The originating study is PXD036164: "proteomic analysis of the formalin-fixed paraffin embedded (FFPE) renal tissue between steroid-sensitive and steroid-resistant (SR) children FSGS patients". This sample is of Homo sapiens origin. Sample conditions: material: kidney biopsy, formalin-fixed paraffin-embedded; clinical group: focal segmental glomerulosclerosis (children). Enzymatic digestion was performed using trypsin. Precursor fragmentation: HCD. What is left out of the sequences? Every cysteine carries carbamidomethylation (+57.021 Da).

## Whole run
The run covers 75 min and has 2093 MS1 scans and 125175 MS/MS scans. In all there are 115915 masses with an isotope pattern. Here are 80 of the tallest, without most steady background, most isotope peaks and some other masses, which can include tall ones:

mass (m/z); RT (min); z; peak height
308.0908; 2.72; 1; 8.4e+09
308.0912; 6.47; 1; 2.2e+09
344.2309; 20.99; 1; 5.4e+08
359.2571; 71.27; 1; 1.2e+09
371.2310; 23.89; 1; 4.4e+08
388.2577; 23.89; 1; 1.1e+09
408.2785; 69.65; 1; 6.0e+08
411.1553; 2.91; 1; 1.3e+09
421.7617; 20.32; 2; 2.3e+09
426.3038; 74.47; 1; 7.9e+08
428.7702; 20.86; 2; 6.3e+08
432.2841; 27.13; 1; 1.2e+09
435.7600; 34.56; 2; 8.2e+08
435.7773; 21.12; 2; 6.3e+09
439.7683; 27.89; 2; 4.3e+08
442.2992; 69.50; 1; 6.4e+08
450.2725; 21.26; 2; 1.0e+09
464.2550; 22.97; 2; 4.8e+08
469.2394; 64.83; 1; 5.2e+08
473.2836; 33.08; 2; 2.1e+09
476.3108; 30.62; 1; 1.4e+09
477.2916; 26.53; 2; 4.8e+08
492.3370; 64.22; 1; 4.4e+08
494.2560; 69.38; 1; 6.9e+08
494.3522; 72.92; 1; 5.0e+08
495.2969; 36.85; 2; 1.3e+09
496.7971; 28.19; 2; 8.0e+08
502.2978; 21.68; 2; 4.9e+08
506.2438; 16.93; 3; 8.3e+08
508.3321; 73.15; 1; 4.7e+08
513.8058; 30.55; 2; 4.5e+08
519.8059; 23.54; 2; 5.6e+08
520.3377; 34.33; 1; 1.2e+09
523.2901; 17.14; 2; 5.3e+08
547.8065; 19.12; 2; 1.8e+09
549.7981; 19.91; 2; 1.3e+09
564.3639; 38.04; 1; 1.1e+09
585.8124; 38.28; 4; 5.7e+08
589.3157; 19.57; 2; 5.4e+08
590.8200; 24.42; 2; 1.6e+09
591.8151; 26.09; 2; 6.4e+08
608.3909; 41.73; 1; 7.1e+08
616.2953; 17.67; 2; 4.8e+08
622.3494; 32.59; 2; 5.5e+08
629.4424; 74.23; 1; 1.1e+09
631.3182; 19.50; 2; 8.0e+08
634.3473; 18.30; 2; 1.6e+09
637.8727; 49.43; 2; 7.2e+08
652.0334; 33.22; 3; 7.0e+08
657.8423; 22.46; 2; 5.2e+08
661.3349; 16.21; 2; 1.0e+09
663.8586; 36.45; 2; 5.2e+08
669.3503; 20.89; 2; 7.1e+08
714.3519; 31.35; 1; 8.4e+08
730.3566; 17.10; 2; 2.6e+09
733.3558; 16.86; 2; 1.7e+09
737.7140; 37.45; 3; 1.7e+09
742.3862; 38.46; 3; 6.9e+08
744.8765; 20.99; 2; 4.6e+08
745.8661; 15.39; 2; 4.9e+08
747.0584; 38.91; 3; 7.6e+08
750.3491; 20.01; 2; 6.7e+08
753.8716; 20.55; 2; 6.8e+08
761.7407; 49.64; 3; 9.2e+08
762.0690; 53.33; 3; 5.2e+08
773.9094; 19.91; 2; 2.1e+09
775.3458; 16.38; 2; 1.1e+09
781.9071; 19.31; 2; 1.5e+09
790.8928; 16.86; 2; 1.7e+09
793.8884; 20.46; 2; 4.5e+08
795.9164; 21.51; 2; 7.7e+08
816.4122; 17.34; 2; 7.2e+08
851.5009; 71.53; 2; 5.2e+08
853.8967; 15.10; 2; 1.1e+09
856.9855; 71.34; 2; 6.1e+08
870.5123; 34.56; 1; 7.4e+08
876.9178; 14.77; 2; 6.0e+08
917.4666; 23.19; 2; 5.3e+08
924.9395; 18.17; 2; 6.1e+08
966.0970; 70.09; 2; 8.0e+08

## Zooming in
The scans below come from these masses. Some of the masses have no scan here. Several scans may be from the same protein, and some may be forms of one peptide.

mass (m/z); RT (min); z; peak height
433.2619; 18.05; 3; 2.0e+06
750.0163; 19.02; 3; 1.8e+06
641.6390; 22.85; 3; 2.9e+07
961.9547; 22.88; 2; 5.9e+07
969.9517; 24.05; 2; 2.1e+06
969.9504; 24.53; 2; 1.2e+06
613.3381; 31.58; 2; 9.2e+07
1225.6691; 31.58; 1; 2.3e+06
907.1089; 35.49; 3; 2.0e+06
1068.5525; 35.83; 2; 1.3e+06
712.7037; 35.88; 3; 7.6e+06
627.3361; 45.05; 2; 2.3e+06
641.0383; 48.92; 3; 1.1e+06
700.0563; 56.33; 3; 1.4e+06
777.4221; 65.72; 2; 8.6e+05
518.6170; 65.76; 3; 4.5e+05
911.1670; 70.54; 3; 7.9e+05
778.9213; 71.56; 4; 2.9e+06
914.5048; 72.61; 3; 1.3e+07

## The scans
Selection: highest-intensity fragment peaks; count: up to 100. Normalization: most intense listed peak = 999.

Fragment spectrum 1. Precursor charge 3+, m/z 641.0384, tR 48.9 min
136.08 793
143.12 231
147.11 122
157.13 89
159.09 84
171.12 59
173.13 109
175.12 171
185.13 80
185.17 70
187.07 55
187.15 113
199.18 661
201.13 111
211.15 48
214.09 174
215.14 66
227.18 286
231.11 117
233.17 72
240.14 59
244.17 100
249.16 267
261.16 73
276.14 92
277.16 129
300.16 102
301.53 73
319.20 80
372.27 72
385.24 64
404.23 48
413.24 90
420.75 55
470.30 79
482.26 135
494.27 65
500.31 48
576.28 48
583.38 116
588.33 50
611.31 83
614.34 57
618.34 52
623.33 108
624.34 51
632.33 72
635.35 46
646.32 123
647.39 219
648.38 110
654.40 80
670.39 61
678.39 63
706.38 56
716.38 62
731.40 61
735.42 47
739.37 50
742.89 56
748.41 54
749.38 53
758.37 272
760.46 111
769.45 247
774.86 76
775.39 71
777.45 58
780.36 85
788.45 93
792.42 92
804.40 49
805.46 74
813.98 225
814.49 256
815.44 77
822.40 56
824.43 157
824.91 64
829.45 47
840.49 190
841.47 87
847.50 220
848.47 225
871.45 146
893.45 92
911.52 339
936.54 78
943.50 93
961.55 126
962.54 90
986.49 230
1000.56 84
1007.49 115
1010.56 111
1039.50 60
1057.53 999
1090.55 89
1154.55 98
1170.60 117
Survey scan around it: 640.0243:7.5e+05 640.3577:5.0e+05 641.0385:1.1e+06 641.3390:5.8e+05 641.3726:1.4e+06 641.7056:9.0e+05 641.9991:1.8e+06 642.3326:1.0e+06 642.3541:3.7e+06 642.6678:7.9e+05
Plausible peptides:
1. K[Methyl]VDIIADAAYSIFQKPK (prob. 85%)
2. something else (prob. 15%)
Ion assignments: 136.08 = Imm-Y, 147.11 = y1, 244.17 = y2, 319.20 = b6-NH3++, 372.27 = y3, 404.23 = internal FQK, 413.24 = internal DIIA, 420.75 = b8++, 470.30 = b4, 500.31 = y4, 583.38 = b5, 635.35 = precursor-NH3+++, 647.39 = y5, 760.46 = y6, 769.45 = b7, 840.49 = b8, 847.50 = y7, 911.52 = b9, 1010.56 = y8

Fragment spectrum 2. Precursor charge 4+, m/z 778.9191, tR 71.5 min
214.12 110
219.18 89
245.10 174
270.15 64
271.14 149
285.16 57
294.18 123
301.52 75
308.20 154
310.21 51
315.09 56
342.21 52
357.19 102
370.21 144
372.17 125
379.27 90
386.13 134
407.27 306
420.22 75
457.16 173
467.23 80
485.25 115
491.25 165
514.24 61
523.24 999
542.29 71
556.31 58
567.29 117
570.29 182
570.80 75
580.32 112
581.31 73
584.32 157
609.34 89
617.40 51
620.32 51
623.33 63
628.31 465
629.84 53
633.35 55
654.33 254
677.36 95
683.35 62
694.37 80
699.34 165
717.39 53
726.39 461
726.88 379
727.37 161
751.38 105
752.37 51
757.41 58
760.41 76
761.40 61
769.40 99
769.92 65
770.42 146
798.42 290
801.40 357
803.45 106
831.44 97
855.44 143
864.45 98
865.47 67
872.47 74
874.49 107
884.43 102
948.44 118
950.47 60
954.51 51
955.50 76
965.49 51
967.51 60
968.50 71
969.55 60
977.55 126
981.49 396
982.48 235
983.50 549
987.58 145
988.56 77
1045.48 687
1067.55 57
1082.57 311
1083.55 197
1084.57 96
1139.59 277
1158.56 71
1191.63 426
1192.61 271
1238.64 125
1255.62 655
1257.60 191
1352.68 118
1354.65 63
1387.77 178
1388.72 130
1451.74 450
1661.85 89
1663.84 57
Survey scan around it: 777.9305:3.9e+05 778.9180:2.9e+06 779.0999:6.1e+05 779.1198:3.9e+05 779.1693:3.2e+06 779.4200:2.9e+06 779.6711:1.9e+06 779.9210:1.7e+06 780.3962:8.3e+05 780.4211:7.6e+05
Plausible peptides:
1. YAHLVDVGQVGVNVPIPVPLPM[Oxidation]FSFTGSR (prob. 99%)
Ion assignments: 214.12 = internal VN, 245.10 = internal PM[Oxidation], 271.14 = internal GVN, 285.16 = internal VGQ, 294.18 = internal PVP, 308.20 = internal PIP, 370.21 = internal VGVN, 372.17 = b3, 407.27 = internal VPIP, 420.22 = y4, 485.25 = b4, 491.25 = y9-CH4SO++, 514.24 = y9-H2O++, 523.24 = y9++, 567.29 = y5, 570.29 = b11++, 584.32 = b5, 628.31 = y11++, 654.33 = y6, 699.34 = b6, 717.39 = b14-H2O++, 726.39 = b14++, 770.42 = a7, 798.42 = b7, 801.40 = y7, 831.44 = b16++, 855.44 = b8, 872.47 = y16-NH3++, 884.43 = y8-CH4SO, 948.44 = y8, 965.49 = b9-H2O, 981.49 = y9-CH4SO, 983.50 = b9, 1045.48 = y9, 1082.57 = b10, 1139.59 = b11, 1158.56 = y10, 1238.64 = b12, 1255.62 = y11, 1352.68 = b13, 1388.72 = b26-H2O++, 1661.85 = y15

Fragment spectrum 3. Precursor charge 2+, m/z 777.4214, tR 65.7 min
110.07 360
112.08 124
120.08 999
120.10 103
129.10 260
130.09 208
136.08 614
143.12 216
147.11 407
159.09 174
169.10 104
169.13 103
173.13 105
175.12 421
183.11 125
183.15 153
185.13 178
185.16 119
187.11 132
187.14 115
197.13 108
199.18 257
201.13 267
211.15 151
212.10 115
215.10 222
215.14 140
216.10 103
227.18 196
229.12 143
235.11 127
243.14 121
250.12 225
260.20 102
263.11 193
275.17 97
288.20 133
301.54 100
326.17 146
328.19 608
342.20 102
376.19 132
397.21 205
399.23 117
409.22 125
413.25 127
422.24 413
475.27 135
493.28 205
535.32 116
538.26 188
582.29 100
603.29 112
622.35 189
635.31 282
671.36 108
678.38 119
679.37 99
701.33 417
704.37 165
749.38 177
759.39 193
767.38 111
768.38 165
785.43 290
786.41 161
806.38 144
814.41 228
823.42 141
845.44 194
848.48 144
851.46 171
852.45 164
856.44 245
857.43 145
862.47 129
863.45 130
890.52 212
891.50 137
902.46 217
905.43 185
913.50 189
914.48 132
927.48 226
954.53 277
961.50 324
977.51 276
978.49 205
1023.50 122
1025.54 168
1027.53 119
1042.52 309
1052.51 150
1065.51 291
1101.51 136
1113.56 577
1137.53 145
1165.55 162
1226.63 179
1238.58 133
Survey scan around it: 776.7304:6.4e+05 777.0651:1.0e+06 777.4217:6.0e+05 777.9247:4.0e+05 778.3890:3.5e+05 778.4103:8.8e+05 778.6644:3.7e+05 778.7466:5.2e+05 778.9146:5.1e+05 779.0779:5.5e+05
Plausible peptides:
1. VDIIADAAYSIFQK (prob. 99%)
Ion assignments: 120.08 = Imm-F, 129.10 = y1-H2O, 130.09 = y1-NH3, 136.08 = Imm-Y, 147.11 = y1, 187.11 = a2, 215.10 = b2, 275.17 = y2, 328.19 = b3, 342.20 = internal DII, 422.24 = y3, 535.32 = y4, 622.35 = y5, 785.43 = y6, 856.44 = y7, 914.48 = b9-H2O, 927.48 = y8, 1042.52 = y9, 1113.56 = y10, 1226.63 = y11

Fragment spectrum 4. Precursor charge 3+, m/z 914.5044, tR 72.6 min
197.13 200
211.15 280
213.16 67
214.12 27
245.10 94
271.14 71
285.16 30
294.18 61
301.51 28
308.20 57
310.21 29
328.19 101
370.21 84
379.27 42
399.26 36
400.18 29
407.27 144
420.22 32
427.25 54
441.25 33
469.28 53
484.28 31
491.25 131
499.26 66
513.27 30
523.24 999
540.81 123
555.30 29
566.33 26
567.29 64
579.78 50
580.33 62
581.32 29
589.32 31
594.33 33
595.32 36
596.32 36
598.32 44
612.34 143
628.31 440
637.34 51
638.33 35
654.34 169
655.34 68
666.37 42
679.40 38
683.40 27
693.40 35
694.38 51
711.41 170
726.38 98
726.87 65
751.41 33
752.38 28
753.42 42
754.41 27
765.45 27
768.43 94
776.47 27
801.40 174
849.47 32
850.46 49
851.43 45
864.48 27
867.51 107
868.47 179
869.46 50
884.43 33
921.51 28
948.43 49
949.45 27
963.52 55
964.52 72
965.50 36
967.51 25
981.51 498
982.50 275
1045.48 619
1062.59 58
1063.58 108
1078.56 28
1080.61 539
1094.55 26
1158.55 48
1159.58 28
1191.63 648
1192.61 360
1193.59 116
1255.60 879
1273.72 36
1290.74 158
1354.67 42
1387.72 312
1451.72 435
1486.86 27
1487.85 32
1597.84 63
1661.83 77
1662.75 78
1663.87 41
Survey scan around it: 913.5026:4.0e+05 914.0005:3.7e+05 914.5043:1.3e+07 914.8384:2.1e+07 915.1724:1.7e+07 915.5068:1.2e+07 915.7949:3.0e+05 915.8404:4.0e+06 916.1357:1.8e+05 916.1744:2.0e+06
Against scan 2, this peptide measures about 371.16 Da lighter. The peaks in common include that scan's y5, y7, y8, y9, y9++, y10, y11 and y11++. Shifted by that mass: that scan's b5 to 213.16 (b2 here), b6 to 328.19 (b3 here), b7 to 427.25 (b4 here), b8 to 484.28 (b5 here), b9 to 612.34 (b6 here).
Plausible peptides:
1. LVDVGQVGVNVPIPVPLPM[Oxidation]FSFTGSR (prob. 98%)
Ion assignments: 197.13 = internal VP, 211.15 = internal PI, 213.16 = b2, 214.12 = internal VN, 245.10 = internal PM[Oxidation], 271.14 = internal GVN, 285.16 = internal VGQ, 294.18 = internal PVP, 308.20 = internal PIP, 310.21 = internal VPI, 328.19 = b3, 370.21 = internal VGVN, 399.26 = a4, 400.18 = internal DVGQ, 407.27 = internal VPIP, 420.22 = y4, 427.25 = b4, 484.28 = b5, 523.24 = y9++, 567.29 = y5, 579.78 = y10++, 594.33 = b6-H2O, 595.32 = b6-NH3, 612.34 = b6, 628.31 = y11++, 693.40 = b7-H2O, 694.38 = b7-NH3, 711.41 = b7, 726.38 = y13++, 751.41 = b8-NH3, 768.43 = b8, 801.40 = y7, 849.47 = b9-H2O, 850.46 = b9-NH3, 867.51 = b9, 884.43 = y8-CH4SO, 948.43 = y8, 963.52 = b10-H2O, 964.52 = b10-NH3, 1045.48 = y9, 1062.59 = b11-H2O, 1063.58 = b11-NH3, 1080.61 = b11, 1158.55 = y10, 1255.60 = y11, 1273.72 = b13-NH3, 1290.74 = b13, 1354.67 = y12, 1451.72 = y13, 1486.86 = b15, 1487.85 = b15 isotope

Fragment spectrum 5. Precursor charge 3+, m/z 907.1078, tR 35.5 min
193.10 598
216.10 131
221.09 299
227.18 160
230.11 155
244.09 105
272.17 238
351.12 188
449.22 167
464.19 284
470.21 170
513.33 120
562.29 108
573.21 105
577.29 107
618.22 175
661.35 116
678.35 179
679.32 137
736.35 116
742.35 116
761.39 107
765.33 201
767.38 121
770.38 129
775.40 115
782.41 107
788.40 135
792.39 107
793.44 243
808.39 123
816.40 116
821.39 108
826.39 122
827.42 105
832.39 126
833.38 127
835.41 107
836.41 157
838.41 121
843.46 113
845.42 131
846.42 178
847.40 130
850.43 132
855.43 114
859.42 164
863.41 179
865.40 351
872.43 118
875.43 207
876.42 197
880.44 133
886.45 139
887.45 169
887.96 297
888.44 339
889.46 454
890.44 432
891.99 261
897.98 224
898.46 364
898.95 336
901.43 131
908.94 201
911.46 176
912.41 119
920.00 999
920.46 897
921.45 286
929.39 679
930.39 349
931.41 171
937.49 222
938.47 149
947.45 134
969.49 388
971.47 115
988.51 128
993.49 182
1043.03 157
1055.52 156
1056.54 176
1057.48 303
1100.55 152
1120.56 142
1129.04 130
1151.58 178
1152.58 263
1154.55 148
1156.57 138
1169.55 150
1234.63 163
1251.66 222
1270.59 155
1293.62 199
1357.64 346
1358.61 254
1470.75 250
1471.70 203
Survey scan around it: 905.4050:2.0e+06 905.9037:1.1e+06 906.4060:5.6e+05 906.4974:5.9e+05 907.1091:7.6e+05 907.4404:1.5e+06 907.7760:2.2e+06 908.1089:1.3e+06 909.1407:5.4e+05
Plausible peptides:
1. GYENGNFVGPTIISNVKPNM[Oxidation]TCYK (prob. 90%)
Ion assignments: 193.10 = a2, 221.09 = b2, 470.21 = y3, 618.22 = b6-NH3, 679.32 = y11++, 792.39 = y13++, 887.45 = b17-NH3++, 901.43 = precursor-NH3+++, 911.46 = y16-NH3++, 929.39 = y7, 969.49 = y17++, 1043.03 = y18++, 1057.48 = y8, 1156.57 = y9, 1270.59 = y10, 1293.62 = y11-CH4SO, 1357.64 = y11

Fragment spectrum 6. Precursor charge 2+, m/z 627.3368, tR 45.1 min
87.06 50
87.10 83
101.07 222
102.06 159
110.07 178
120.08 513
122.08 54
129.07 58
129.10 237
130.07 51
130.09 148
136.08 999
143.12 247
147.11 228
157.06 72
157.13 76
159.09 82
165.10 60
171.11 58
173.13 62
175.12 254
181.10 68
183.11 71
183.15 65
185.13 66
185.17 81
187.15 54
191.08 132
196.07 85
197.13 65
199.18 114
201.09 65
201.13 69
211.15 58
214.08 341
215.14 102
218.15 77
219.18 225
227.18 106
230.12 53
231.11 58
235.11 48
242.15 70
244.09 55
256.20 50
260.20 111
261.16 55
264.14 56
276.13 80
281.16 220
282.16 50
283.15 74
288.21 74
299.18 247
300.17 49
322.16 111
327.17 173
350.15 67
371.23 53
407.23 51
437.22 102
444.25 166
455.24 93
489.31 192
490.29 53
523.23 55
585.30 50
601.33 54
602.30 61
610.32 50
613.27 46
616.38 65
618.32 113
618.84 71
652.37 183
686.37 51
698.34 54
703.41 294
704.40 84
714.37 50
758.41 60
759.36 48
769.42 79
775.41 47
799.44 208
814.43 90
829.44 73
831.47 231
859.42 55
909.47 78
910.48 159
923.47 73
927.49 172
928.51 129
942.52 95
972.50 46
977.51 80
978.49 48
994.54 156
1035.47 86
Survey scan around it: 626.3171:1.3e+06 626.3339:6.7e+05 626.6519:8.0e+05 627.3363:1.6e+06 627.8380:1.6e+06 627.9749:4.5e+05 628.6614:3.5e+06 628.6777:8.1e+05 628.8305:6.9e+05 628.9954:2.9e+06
Plausible peptides:
1. [Formyl]-QGIQFYTQLK (prob. 90%)
Ion assignments: 101.07 = Imm-Q, 120.08 = Imm-F, 129.07 = a1, 129.10 = y1-H2O, 130.09 = y1-NH3, 136.08 = Imm-Y, 147.11 = y1, 157.06 = b1, 196.07 = b2-H2O, 214.08 = b2, 260.20 = y2, 299.18 = a3, 327.17 = b3, 371.23 = y3-NH3, 437.22 = b4-H2O, 455.24 = y7-H2O++, 489.31 = y4, 602.30 = b5, 618.32 = precursor-H2O++, 652.37 = y5, 799.44 = y6, 909.47 = y7-H2O, 910.48 = y7-NH3, 927.49 = y7

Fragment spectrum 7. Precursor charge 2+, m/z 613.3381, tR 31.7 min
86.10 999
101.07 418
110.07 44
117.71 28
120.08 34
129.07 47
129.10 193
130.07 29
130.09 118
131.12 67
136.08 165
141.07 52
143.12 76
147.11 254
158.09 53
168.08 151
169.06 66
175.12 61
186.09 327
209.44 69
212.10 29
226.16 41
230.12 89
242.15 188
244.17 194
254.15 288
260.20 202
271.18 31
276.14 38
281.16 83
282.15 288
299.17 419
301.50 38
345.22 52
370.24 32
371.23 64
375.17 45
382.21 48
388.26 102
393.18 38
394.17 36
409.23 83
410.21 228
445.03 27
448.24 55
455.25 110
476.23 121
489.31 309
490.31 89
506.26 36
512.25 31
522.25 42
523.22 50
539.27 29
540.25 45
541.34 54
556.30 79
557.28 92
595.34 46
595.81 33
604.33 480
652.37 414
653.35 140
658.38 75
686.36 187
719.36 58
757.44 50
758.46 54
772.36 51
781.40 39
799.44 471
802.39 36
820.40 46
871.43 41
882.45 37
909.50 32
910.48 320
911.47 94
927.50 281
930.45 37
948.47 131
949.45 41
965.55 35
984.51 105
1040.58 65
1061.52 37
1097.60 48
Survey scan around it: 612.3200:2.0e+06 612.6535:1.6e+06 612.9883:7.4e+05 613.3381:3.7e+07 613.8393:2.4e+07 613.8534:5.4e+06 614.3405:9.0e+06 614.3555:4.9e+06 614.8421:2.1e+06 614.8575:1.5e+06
Against scan 6, this peptide measures about 28.00 Da lighter. Recurring here: scan 6's y1, y2, y4, y5, y6 and y7. Shifted by that mass: that scan's b2 to 186.09, b3 to 299.17.
Plausible peptides:
1. QGIQFYTQLK (prob. 99%)
Ion assignments: 86.10 = Imm-L/I, 101.07 = a1, 120.08 = Imm-F, 129.10 = y1-H2O, 130.09 = y1-NH3, 136.08 = Imm-Y, 147.11 = y1, 158.09 = a2, 168.08 = b2-H2O, 169.06 = b2-NH3, 186.09 = b2, 212.10 = internal TQ-H2O, 230.12 = internal TQ, 242.15 = internal IQ, 260.20 = y2, 271.18 = a3, 276.14 = internal QF, 281.16 = b3-H2O, 282.15 = b3-NH3, 299.17 = b3, 371.23 = y3-NH3, 375.17 = internal YTQ-H2O, 388.26 = y3, 393.18 = internal YTQ, 409.23 = b4-H2O, 410.21 = b4-NH3, 455.25 = y7-H2O++, 489.31 = y4, 540.25 = internal QFYT, 556.30 = b5-H2O, 557.28 = b5-NH3, 604.33 = precursor-H2O++, 652.37 = y5, 719.36 = b6-H2O, 799.44 = y6, 820.40 = b7-H2O, 909.50 = y7-H2O, 910.48 = y7-NH3, 927.50 = y7, 948.47 = b8-H2O, 949.45 = b8-NH3, 1040.58 = y8, 1097.60 = y9

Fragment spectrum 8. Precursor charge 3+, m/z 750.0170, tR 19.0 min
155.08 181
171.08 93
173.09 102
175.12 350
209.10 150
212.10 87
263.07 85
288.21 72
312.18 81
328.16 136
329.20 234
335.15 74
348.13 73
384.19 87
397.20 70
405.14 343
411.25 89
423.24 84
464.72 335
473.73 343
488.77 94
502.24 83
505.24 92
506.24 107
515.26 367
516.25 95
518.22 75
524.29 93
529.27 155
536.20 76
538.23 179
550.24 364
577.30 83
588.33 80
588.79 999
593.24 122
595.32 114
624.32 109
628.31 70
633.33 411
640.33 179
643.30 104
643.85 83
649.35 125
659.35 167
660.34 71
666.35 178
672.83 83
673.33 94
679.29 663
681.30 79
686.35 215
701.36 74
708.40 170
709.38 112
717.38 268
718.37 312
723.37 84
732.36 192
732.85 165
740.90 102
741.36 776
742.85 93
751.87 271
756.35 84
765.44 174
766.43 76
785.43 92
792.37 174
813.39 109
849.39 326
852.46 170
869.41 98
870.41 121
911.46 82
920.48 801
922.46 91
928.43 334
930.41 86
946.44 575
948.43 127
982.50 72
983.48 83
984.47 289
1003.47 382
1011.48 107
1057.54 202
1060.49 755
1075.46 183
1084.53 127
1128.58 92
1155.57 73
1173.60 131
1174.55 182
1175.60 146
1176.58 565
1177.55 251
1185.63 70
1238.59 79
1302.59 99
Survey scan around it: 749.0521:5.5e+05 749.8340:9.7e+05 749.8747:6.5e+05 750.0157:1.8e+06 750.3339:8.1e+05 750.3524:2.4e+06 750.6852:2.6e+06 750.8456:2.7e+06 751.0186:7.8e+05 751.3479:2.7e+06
Plausible peptides:
1. TAIHTAAM[Oxidation]DM[Oxidation]LGGPGIESQCR (prob. 99%)
Ion assignments: 155.08 = b2-H2O, 173.09 = b2, 175.12 = y1, 212.10 = internal GGP, 335.15 = y2, 423.24 = b4, 464.72 = b9++, 473.73 = y8++, 502.24 = y9++, 524.29 = b5, 538.23 = b10++, 550.24 = y4, 577.30 = b6-H2O, 595.32 = b6, 666.35 = b7, 679.29 = y5, 792.37 = y6, 813.39 = b8, 849.39 = y7, 928.43 = b9, 946.44 = y8, 948.43 = b19-H2O++, 1003.47 = y9, 1060.49 = y10, 1075.46 = b10, 1155.57 = y11-H2O, 1238.59 = b13-CH4SO, 1302.59 = b13

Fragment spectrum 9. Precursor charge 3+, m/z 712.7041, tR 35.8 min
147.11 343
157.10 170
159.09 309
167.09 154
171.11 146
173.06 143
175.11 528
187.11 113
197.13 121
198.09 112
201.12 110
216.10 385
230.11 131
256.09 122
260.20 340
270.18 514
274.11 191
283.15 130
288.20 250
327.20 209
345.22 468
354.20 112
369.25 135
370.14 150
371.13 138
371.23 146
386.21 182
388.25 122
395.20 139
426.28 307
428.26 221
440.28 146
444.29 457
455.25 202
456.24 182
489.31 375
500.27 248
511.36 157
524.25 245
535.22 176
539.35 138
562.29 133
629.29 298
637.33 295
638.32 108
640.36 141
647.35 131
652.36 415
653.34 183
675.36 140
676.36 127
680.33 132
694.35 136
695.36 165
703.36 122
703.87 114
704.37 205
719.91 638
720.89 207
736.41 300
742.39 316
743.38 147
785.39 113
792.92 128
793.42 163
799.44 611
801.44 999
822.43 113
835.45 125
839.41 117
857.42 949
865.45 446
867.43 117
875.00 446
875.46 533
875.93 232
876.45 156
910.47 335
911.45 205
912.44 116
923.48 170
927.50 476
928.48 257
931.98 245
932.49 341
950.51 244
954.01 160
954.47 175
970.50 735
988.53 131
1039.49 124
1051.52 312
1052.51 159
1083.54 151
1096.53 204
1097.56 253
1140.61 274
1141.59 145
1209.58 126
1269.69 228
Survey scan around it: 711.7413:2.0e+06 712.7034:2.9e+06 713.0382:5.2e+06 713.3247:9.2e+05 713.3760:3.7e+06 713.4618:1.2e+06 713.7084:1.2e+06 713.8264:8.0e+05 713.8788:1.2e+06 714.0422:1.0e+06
Relative to scan 7, the neutral mass is about 910.43 Da heavier. The peaks in common include that scan's y1, y2, y3, y4, y5, y6 and y7. Moved by the same mass: that scan's b2 to 1096.53 (b10 here), b3 to 1209.58 (b11 here).
Plausible peptides:
1. GDTNFYGK[Dimethyl]QGIQFYTQLK (prob. 85%)
2. something else (prob. 15%)
Ion assignments: 147.11 = y1, 173.06 = b2, 256.09 = b3-H2O, 260.20 = y2, 274.11 = b3, 370.14 = b4-H2O, 371.13 = b4-NH3, 371.23 = y3-NH3, 388.25 = y3, 455.25 = y7-H2O++, 489.31 = y4, 535.22 = b5, 652.36 = y5, 719.91 = y12++, 792.92 = y13-NH3++, 799.44 = y6, 801.44 = y13++, 910.47 = y7-NH3, 923.48 = y15-NH3++, 927.50 = y7, 931.98 = y15++, 932.49 = y15++ isotope, 1039.49 = b9, 1096.53 = b10, 1209.58 = b11

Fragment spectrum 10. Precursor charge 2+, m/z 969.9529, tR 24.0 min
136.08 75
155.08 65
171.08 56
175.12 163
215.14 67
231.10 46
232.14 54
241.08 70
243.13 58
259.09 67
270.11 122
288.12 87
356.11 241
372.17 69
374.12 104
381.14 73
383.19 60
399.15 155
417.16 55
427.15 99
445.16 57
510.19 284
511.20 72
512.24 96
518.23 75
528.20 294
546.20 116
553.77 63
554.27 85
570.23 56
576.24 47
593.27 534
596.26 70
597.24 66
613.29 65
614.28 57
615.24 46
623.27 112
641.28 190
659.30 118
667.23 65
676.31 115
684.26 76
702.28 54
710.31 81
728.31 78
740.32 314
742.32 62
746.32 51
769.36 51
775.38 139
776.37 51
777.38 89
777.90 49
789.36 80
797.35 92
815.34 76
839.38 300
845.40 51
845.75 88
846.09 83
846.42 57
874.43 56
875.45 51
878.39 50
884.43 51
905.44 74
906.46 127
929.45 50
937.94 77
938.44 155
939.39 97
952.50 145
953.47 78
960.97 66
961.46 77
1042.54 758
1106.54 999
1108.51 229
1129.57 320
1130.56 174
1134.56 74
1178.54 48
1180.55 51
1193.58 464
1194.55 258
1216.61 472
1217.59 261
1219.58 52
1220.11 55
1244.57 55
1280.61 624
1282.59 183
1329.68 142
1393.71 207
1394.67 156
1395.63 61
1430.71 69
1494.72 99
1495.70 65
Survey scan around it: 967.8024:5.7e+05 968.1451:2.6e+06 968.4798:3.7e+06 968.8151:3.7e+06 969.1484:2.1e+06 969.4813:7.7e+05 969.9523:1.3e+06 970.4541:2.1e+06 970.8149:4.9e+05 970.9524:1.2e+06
Plausible peptides:
1. EEDATLSSPAVVM[Oxidation]PTM[Dioxidation]GR (prob. 85%)
2. something else (prob. 15%)
Ion assignments: 175.12 = y1, 215.14 = internal TL, 231.10 = a2, 232.14 = y2, 241.08 = b2-H2O, 259.09 = b2, 288.12 = internal DAT, 356.11 = b3-H2O, 374.12 = b3, 417.16 = a4, 427.15 = b4-H2O, 445.16 = b4, 528.20 = b5-H2O, 546.20 = b5, 553.77 = y10++, 576.24 = y5-NH3, 593.27 = y5, 641.28 = b6-H2O, 659.30 = b6, 676.31 = y6-CH4SO, 728.31 = b7-H2O, 740.32 = y6, 746.32 = b7, 775.38 = y7-CH4SO, 815.34 = b8-H2O, 839.38 = y7, 905.44 = y17++, 938.44 = y8, 1042.54 = y10-CH4SO, 1106.54 = y10, 1129.57 = y11-CH4SO, 1193.58 = y11, 1216.61 = y12-CH4SO, 1280.61 = y12, 1393.71 = y13, 1494.72 = y14

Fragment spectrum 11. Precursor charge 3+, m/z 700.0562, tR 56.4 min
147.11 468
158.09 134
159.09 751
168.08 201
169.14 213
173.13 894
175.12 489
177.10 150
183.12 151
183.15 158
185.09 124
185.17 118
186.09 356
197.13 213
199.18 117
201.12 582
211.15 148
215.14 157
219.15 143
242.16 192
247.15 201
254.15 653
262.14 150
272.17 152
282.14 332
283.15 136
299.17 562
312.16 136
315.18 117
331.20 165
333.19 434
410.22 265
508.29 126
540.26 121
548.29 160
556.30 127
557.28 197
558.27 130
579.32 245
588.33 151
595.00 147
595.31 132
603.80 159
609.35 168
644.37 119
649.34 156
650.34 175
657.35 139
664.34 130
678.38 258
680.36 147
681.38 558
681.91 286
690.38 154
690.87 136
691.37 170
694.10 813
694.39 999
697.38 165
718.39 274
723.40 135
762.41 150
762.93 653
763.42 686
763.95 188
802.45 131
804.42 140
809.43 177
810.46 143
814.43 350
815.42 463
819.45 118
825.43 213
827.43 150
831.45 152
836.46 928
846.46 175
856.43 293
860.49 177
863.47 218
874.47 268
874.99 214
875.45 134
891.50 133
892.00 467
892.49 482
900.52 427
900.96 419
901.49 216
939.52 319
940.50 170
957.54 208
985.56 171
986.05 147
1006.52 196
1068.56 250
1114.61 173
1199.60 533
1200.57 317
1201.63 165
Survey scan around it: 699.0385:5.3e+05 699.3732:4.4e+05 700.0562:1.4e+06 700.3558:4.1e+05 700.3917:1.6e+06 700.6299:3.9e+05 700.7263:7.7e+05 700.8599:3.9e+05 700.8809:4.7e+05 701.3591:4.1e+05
Compared with scan 7, the neutral mass is about 872.49 Da heavier. Recurring here: that scan's b2, b3 and y1.
Plausible peptides:
1. QGIQFYTQLK[Dimethyl]TITSQWK (prob. 80%)
2. something else (prob. 20%)
Ion assignments: 147.11 = y1, 158.09 = a2, 159.09 = Imm-W, 168.08 = b2-H2O, 186.09 = b2, 282.14 = b3-NH3, 299.17 = b3, 333.19 = y2, 548.29 = y4, 556.30 = b5-H2O, 557.28 = b5-NH3, 609.35 = b10-H2O++, 649.34 = y5, 681.38 = y11++, 694.39 = precursor-NH3+++, 762.41 = y6, 762.93 = y12++, 810.46 = b14-H2O++, 819.45 = b14++, 836.46 = y13++, 863.47 = y7, 874.47 = b15-H2O++, 891.50 = y14-H2O++, 985.56 = y16++

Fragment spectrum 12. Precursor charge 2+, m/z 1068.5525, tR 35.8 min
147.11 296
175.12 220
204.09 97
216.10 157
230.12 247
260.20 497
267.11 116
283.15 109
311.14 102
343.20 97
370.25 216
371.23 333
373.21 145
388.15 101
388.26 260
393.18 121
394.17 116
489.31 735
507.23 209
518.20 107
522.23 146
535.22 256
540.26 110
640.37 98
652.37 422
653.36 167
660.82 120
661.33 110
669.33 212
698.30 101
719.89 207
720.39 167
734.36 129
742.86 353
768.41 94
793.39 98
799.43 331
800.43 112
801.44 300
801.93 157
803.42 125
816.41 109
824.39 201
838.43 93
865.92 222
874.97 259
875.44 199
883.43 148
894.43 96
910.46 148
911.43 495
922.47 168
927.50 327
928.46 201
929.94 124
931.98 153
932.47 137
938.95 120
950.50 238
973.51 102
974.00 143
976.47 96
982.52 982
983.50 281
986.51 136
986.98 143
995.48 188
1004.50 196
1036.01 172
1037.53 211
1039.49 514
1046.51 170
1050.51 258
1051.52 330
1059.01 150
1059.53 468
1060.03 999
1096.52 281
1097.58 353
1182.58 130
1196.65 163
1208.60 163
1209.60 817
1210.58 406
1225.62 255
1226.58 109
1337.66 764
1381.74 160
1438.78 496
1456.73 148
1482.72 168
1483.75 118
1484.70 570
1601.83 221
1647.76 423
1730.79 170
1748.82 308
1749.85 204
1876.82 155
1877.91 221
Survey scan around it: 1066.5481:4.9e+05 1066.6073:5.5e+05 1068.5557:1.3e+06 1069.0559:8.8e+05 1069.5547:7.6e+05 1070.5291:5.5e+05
Same neutral mass as scan 9, in a different charge state and at about the same time. Shared peaks include that scan's y2, y3, y4, y5, y6, y7, y13++ and y15++.
Plausible peptides:
1. GDTNFYGK[Dimethyl]QGIQFYTQLK (prob. 85%)
2. something else (prob. 15%)
Ion assignments: 147.11 = y1, 216.10 = internal TN, 230.12 = internal TQ, 260.20 = y2, 370.25 = y3-H2O, 371.23 = y3-NH3, 388.15 = b4, 388.26 = y3, 489.31 = y4, 535.22 = b5, 652.37 = y5, 660.82 = b12-NH3++, 669.33 = b12++, 719.89 = y12++, 742.86 = b13++, 799.43 = y6, 801.44 = y13++, 824.39 = b14++, 865.92 = b15-H2O++, 874.97 = y14++, 883.43 = a8, 910.46 = y7-NH3, 911.43 = b8, 927.50 = y7, 929.94 = b16-H2O++, 931.98 = y15++, 938.95 = b16++, 973.51 = y16-H2O++, 974.00 = y16-NH3++, 982.52 = y16++, 986.98 = b17-NH3++, 995.48 = b17++, 1039.49 = b9, 1059.53 = precursor-H2O++, 1060.03 = precursor-NH3++, 1096.52 = b10, 1097.58 = y9, 1209.60 = b11, 1337.66 = b12, 1438.78 = y12, 1456.73 = a13, 1484.70 = b13, 1647.76 = b14, 1730.79 = b15-H2O, 1748.82 = b15

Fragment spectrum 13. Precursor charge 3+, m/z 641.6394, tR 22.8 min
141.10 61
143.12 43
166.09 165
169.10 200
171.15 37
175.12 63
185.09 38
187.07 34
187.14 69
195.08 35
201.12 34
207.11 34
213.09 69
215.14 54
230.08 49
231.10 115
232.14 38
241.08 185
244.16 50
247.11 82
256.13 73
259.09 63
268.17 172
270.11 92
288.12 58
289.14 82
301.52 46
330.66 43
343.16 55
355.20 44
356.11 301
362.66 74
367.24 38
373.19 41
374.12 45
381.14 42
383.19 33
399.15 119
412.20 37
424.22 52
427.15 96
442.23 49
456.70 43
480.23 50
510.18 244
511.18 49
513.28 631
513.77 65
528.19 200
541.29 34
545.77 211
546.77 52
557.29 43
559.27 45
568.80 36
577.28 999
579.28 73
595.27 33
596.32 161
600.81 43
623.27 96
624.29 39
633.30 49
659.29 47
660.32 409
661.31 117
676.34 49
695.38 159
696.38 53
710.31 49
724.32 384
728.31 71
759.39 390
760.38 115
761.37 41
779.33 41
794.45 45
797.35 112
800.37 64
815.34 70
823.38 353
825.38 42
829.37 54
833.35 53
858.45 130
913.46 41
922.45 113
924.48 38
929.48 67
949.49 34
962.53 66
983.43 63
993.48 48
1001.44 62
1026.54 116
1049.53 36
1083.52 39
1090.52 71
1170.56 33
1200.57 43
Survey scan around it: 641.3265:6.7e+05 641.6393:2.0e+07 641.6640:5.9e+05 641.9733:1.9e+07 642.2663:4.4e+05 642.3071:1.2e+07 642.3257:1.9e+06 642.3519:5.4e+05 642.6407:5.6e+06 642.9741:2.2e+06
Against scan 10, this peptide measures about 15.99 Da lighter. Shared peaks include that scan's b2, b3, b6, y1 and y2. Shifted by that mass, divided by the ion's charge: that scan's y5 to 577.28, y6 to 724.32, y7 to 823.38, y8 to 922.45, y10++ to 545.77.
Plausible peptides:
1. EEDATLSSPAVVM[Oxidation]PTM[Oxidation]GR (prob. 99%)
Ion assignments: 175.12 = y1, 231.10 = a2, 232.14 = y2, 241.08 = b2-H2O, 256.13 = internal SPA, 259.09 = b2, 268.17 = internal PAV, 270.11 = internal DAT-H2O, 288.12 = internal DAT, 289.14 = y5++, 330.66 = y6-CH4SO++, 343.16 = internal SSPA, 355.20 = internal SPAV, 356.11 = b3-H2O, 362.66 = y6++, 367.24 = internal PAVV, 374.12 = b3, 412.20 = y7++, 427.15 = b4-H2O, 480.23 = y4, 513.28 = y5-CH4SO, 513.77 = y10-CH4SO++, 528.19 = b5-H2O, 545.77 = y10++, 559.27 = y5-H2O, 577.28 = y5, 624.29 = y12-NH3++, 659.29 = b6, 660.32 = y6-CH4SO, 724.32 = y6, 728.31 = b7-H2O, 815.34 = b8-H2O, 823.38 = y7, 833.35 = b8, 858.45 = y8-CH4SO, 922.45 = y8, 983.43 = b10-H2O, 993.48 = y9, 1001.44 = b10, 1026.54 = y10-CH4SO, 1090.52 = y10

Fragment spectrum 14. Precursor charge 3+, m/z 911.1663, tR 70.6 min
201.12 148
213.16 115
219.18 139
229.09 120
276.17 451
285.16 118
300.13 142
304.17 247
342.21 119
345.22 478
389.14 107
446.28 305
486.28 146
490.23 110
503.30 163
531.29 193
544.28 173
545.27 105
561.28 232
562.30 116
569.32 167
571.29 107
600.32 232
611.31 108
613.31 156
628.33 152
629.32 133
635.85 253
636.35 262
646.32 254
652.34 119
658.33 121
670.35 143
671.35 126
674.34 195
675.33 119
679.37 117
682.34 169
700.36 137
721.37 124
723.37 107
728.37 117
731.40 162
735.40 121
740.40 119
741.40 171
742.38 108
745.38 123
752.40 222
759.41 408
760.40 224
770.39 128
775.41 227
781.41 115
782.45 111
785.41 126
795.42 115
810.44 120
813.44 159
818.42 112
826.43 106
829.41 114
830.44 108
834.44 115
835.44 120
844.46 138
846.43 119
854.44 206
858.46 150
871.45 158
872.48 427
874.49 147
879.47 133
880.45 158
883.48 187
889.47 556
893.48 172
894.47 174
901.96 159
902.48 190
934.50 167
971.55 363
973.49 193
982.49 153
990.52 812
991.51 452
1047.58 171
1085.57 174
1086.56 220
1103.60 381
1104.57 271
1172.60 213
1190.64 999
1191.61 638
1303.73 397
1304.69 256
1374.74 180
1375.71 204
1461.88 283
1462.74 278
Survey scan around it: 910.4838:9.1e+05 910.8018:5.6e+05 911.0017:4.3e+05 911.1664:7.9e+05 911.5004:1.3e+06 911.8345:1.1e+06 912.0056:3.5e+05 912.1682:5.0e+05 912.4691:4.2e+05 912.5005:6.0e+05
Plausible peptides:
1. K[Formyl]FGGIDILVNNASAISLTNTLDTPTK (prob. 50%)
2. [Formyl]-KFGGIDILVNNASAISLTNTLDTPTK (prob. 35%)
Ion assignments, assuming the first: 201.12 = internal IS, 213.16 = internal LV, 276.17 = a2, 300.13 = internal NNA, 304.17 = b2, 345.22 = y3, 486.28 = b9++, 503.30 = a5, 531.29 = b5, 561.28 = y5, 600.32 = b11++, 635.85 = b12++, 636.35 = b12++ isotope, 646.32 = b6, 670.35 = b13-H2O++, 679.37 = b13++, 731.40 = y14++, 741.40 = b7-H2O, 742.38 = b7-NH3, 759.41 = b7, 775.41 = y7, 871.45 = y8-H2O, 872.48 = b8, 889.47 = y8, 971.55 = b9, 973.49 = y9-NH3, 990.52 = y9, 1085.57 = y10-H2O, 1086.56 = y10-NH3, 1103.60 = y10, 1172.60 = y11-H2O, 1190.64 = y11, 1303.73 = y12, 1374.74 = y13

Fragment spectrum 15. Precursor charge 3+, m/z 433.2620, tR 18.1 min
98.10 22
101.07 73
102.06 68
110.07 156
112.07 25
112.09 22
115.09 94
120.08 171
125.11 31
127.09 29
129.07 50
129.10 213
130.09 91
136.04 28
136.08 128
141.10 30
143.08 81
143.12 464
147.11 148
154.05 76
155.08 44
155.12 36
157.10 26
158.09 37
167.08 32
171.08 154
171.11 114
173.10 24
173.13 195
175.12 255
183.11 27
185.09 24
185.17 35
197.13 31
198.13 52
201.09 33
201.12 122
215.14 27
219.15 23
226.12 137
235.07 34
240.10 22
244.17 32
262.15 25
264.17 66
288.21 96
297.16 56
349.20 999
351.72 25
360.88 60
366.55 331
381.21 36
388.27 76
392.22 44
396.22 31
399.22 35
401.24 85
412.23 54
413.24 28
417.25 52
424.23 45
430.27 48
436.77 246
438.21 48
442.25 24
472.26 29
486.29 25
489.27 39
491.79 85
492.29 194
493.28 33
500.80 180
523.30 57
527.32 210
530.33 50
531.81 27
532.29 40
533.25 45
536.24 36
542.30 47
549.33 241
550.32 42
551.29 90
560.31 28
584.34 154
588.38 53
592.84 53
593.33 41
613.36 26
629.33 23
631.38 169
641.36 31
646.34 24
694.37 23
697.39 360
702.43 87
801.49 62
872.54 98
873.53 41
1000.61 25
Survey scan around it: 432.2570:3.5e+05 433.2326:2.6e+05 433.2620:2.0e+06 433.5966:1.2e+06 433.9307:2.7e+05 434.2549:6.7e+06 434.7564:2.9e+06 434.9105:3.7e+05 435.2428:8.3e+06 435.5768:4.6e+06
Plausible peptides:
1. LSPQAVNSIAK[Methyl]R (prob. 90%)
Ion assignments: 101.07 = Imm-Q, 158.09 = y1-NH3, 173.13 = a2, 175.12 = y1, 183.11 = b2-H2O, 201.12 = b2, 297.16 = internal PQA, 351.72 = y6++, 366.55 = y10+++, 388.27 = y3, 436.77 = y8++, 491.79 = y9-H2O++, 492.29 = y9-NH3++, 500.80 = y9++, 549.33 = y10++, 588.38 = y5, 592.84 = y11++, 702.43 = y6, 801.49 = y7, 872.54 = y8, 1000.61 = y9

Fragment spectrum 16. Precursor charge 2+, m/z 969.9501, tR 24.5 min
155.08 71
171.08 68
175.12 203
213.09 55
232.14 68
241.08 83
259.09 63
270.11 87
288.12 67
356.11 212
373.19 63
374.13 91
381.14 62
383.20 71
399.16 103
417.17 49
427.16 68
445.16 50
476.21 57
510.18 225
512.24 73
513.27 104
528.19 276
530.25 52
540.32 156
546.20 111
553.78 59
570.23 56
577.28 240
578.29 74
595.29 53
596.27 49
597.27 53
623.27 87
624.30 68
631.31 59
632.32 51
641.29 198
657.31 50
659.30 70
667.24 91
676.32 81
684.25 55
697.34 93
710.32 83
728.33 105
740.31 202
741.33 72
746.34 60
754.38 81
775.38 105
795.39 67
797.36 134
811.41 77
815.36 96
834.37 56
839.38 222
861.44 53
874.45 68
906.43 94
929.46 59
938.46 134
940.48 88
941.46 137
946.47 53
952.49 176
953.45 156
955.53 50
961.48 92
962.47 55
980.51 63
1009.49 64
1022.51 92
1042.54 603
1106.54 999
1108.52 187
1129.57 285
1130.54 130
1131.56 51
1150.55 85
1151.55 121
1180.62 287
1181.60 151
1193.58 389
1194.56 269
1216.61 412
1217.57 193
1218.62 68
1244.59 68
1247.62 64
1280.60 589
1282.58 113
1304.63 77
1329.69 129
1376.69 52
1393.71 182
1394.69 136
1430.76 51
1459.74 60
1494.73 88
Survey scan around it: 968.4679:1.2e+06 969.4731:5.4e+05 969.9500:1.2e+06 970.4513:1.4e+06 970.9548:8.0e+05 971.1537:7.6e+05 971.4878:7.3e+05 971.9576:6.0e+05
Same precursor as scan 10 and at about the same time. A modification may sit on another residue here, which would move the fragments between the two sites. Recurring here: that scan's y6, y7, y10, y10++, y11, y12, y13 and y14.
Plausible peptides:
1. EEDATLSSPAVVM[Dioxidation]PTM[Oxidation]GR (prob. 70%)
2. EEDATLSSPAVVM[Dioxidation]P[Oxidation]TMGR (prob. 20%)
Ion assignments, assuming the first: 175.12 = y1, 232.14 = y2, 241.08 = b2-H2O, 259.09 = b2, 270.11 = internal DAT-H2O, 288.12 = internal DAT, 356.11 = b3-H2O, 374.13 = b3, 427.16 = b4-H2O, 445.16 = b4, 528.19 = b5-H2O, 546.20 = b5, 553.78 = y10++, 577.28 = y5, 641.29 = b6-H2O, 659.30 = b6, 697.34 = y13++, 728.33 = b7-H2O, 740.31 = y6, 746.34 = b7, 775.38 = y7-CH4SO, 815.36 = b8-H2O, 839.38 = y7, 874.45 = y8-CH4SO, 938.46 = y8, 1009.49 = y9, 1042.54 = y10-CH4SO, 1106.54 = y10, 1129.57 = y11-CH4SO, 1181.60 = b12-H2O, 1193.58 = y11, 1216.61 = y12-CH4SO, 1280.60 = y12, 1329.69 = y13-CH4SO, 1393.71 = y13, 1494.73 = y14

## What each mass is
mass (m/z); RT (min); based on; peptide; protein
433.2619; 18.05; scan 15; LSPQAVNSIAK[Methyl]R; SRI
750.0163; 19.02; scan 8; TAIHTAAM[Oxidation]DM[Oxidation]LGGPGIESQCR; HSDL2
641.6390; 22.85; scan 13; EEDATLSSPAVVM[Oxidation]PTM[Oxidation]GR; ALDH6A1
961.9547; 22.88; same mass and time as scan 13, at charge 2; EEDATLSSPAVVM[Oxidation]PTM[Oxidation]GR; ALDH6A1
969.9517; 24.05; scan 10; EEDATLSSPAVVM[Oxidation]PTM[Dioxidation]GR; ALDH6A1
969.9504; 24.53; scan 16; EEDATLSSPAVVM[Dioxidation]PTM[Oxidation]GR (site uncertain); ALDH6A1
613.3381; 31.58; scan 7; QGIQFYTQLK; ALDH6A1
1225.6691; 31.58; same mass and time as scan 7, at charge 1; QGIQFYTQLK; ALDH6A1
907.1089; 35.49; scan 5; GYENGNFVGPTIISNVKPNM[Oxidation]TCYK; ALDH6A1
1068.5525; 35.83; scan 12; GDTNFYGK[Dimethyl]QGIQFYTQLK; ALDH6A1
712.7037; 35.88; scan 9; GDTNFYGK[Dimethyl]QGIQFYTQLK; ALDH6A1
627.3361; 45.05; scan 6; [Formyl]-QGIQFYTQLK; ALDH6A1
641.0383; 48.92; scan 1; K[Methyl]VDIIADAAYSIFQKPK; HSDL2
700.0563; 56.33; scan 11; QGIQFYTQLK[Dimethyl]TITSQWK (uncertain); ALDH6A1, if the peptide is right
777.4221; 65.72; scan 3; VDIIADAAYSIFQK; HSDL2
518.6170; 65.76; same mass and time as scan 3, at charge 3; VDIIADAAYSIFQK; HSDL2
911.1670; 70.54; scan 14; K[Formyl]FGGIDILVNNASAISLTNTLDTPTK (site uncertain); HSDL2
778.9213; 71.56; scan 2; YAHLVDVGQVGVNVPIPVPLPM[Oxidation]FSFTGSR; ALDH6A1
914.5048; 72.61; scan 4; LVDVGQVGVNVPIPVPLPM[Oxidation]FSFTGSR; ALDH6A1

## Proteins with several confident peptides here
- Scans 1, 3, 8 and 14: 4 peptides of Hydroxysteroid dehydrogenase-like protein 2 (HSDL2, Q6YN16). These scans cover residues 91-116 and 199-236 of its 418 residues.
- Scans 2, 4, 5, 6, 7, 9, 10, 12, 13 and 16: 6 peptides of Methylmalonate-semialdehyde/malonate-semialdehyde dehydrogenase [acylating], mitochondrial (ALDH6A1, Q02252). These scans cover residues 392-415, 460-488, 493-510 and 518-535 of its 535 residues. Scan 11 may belong here too.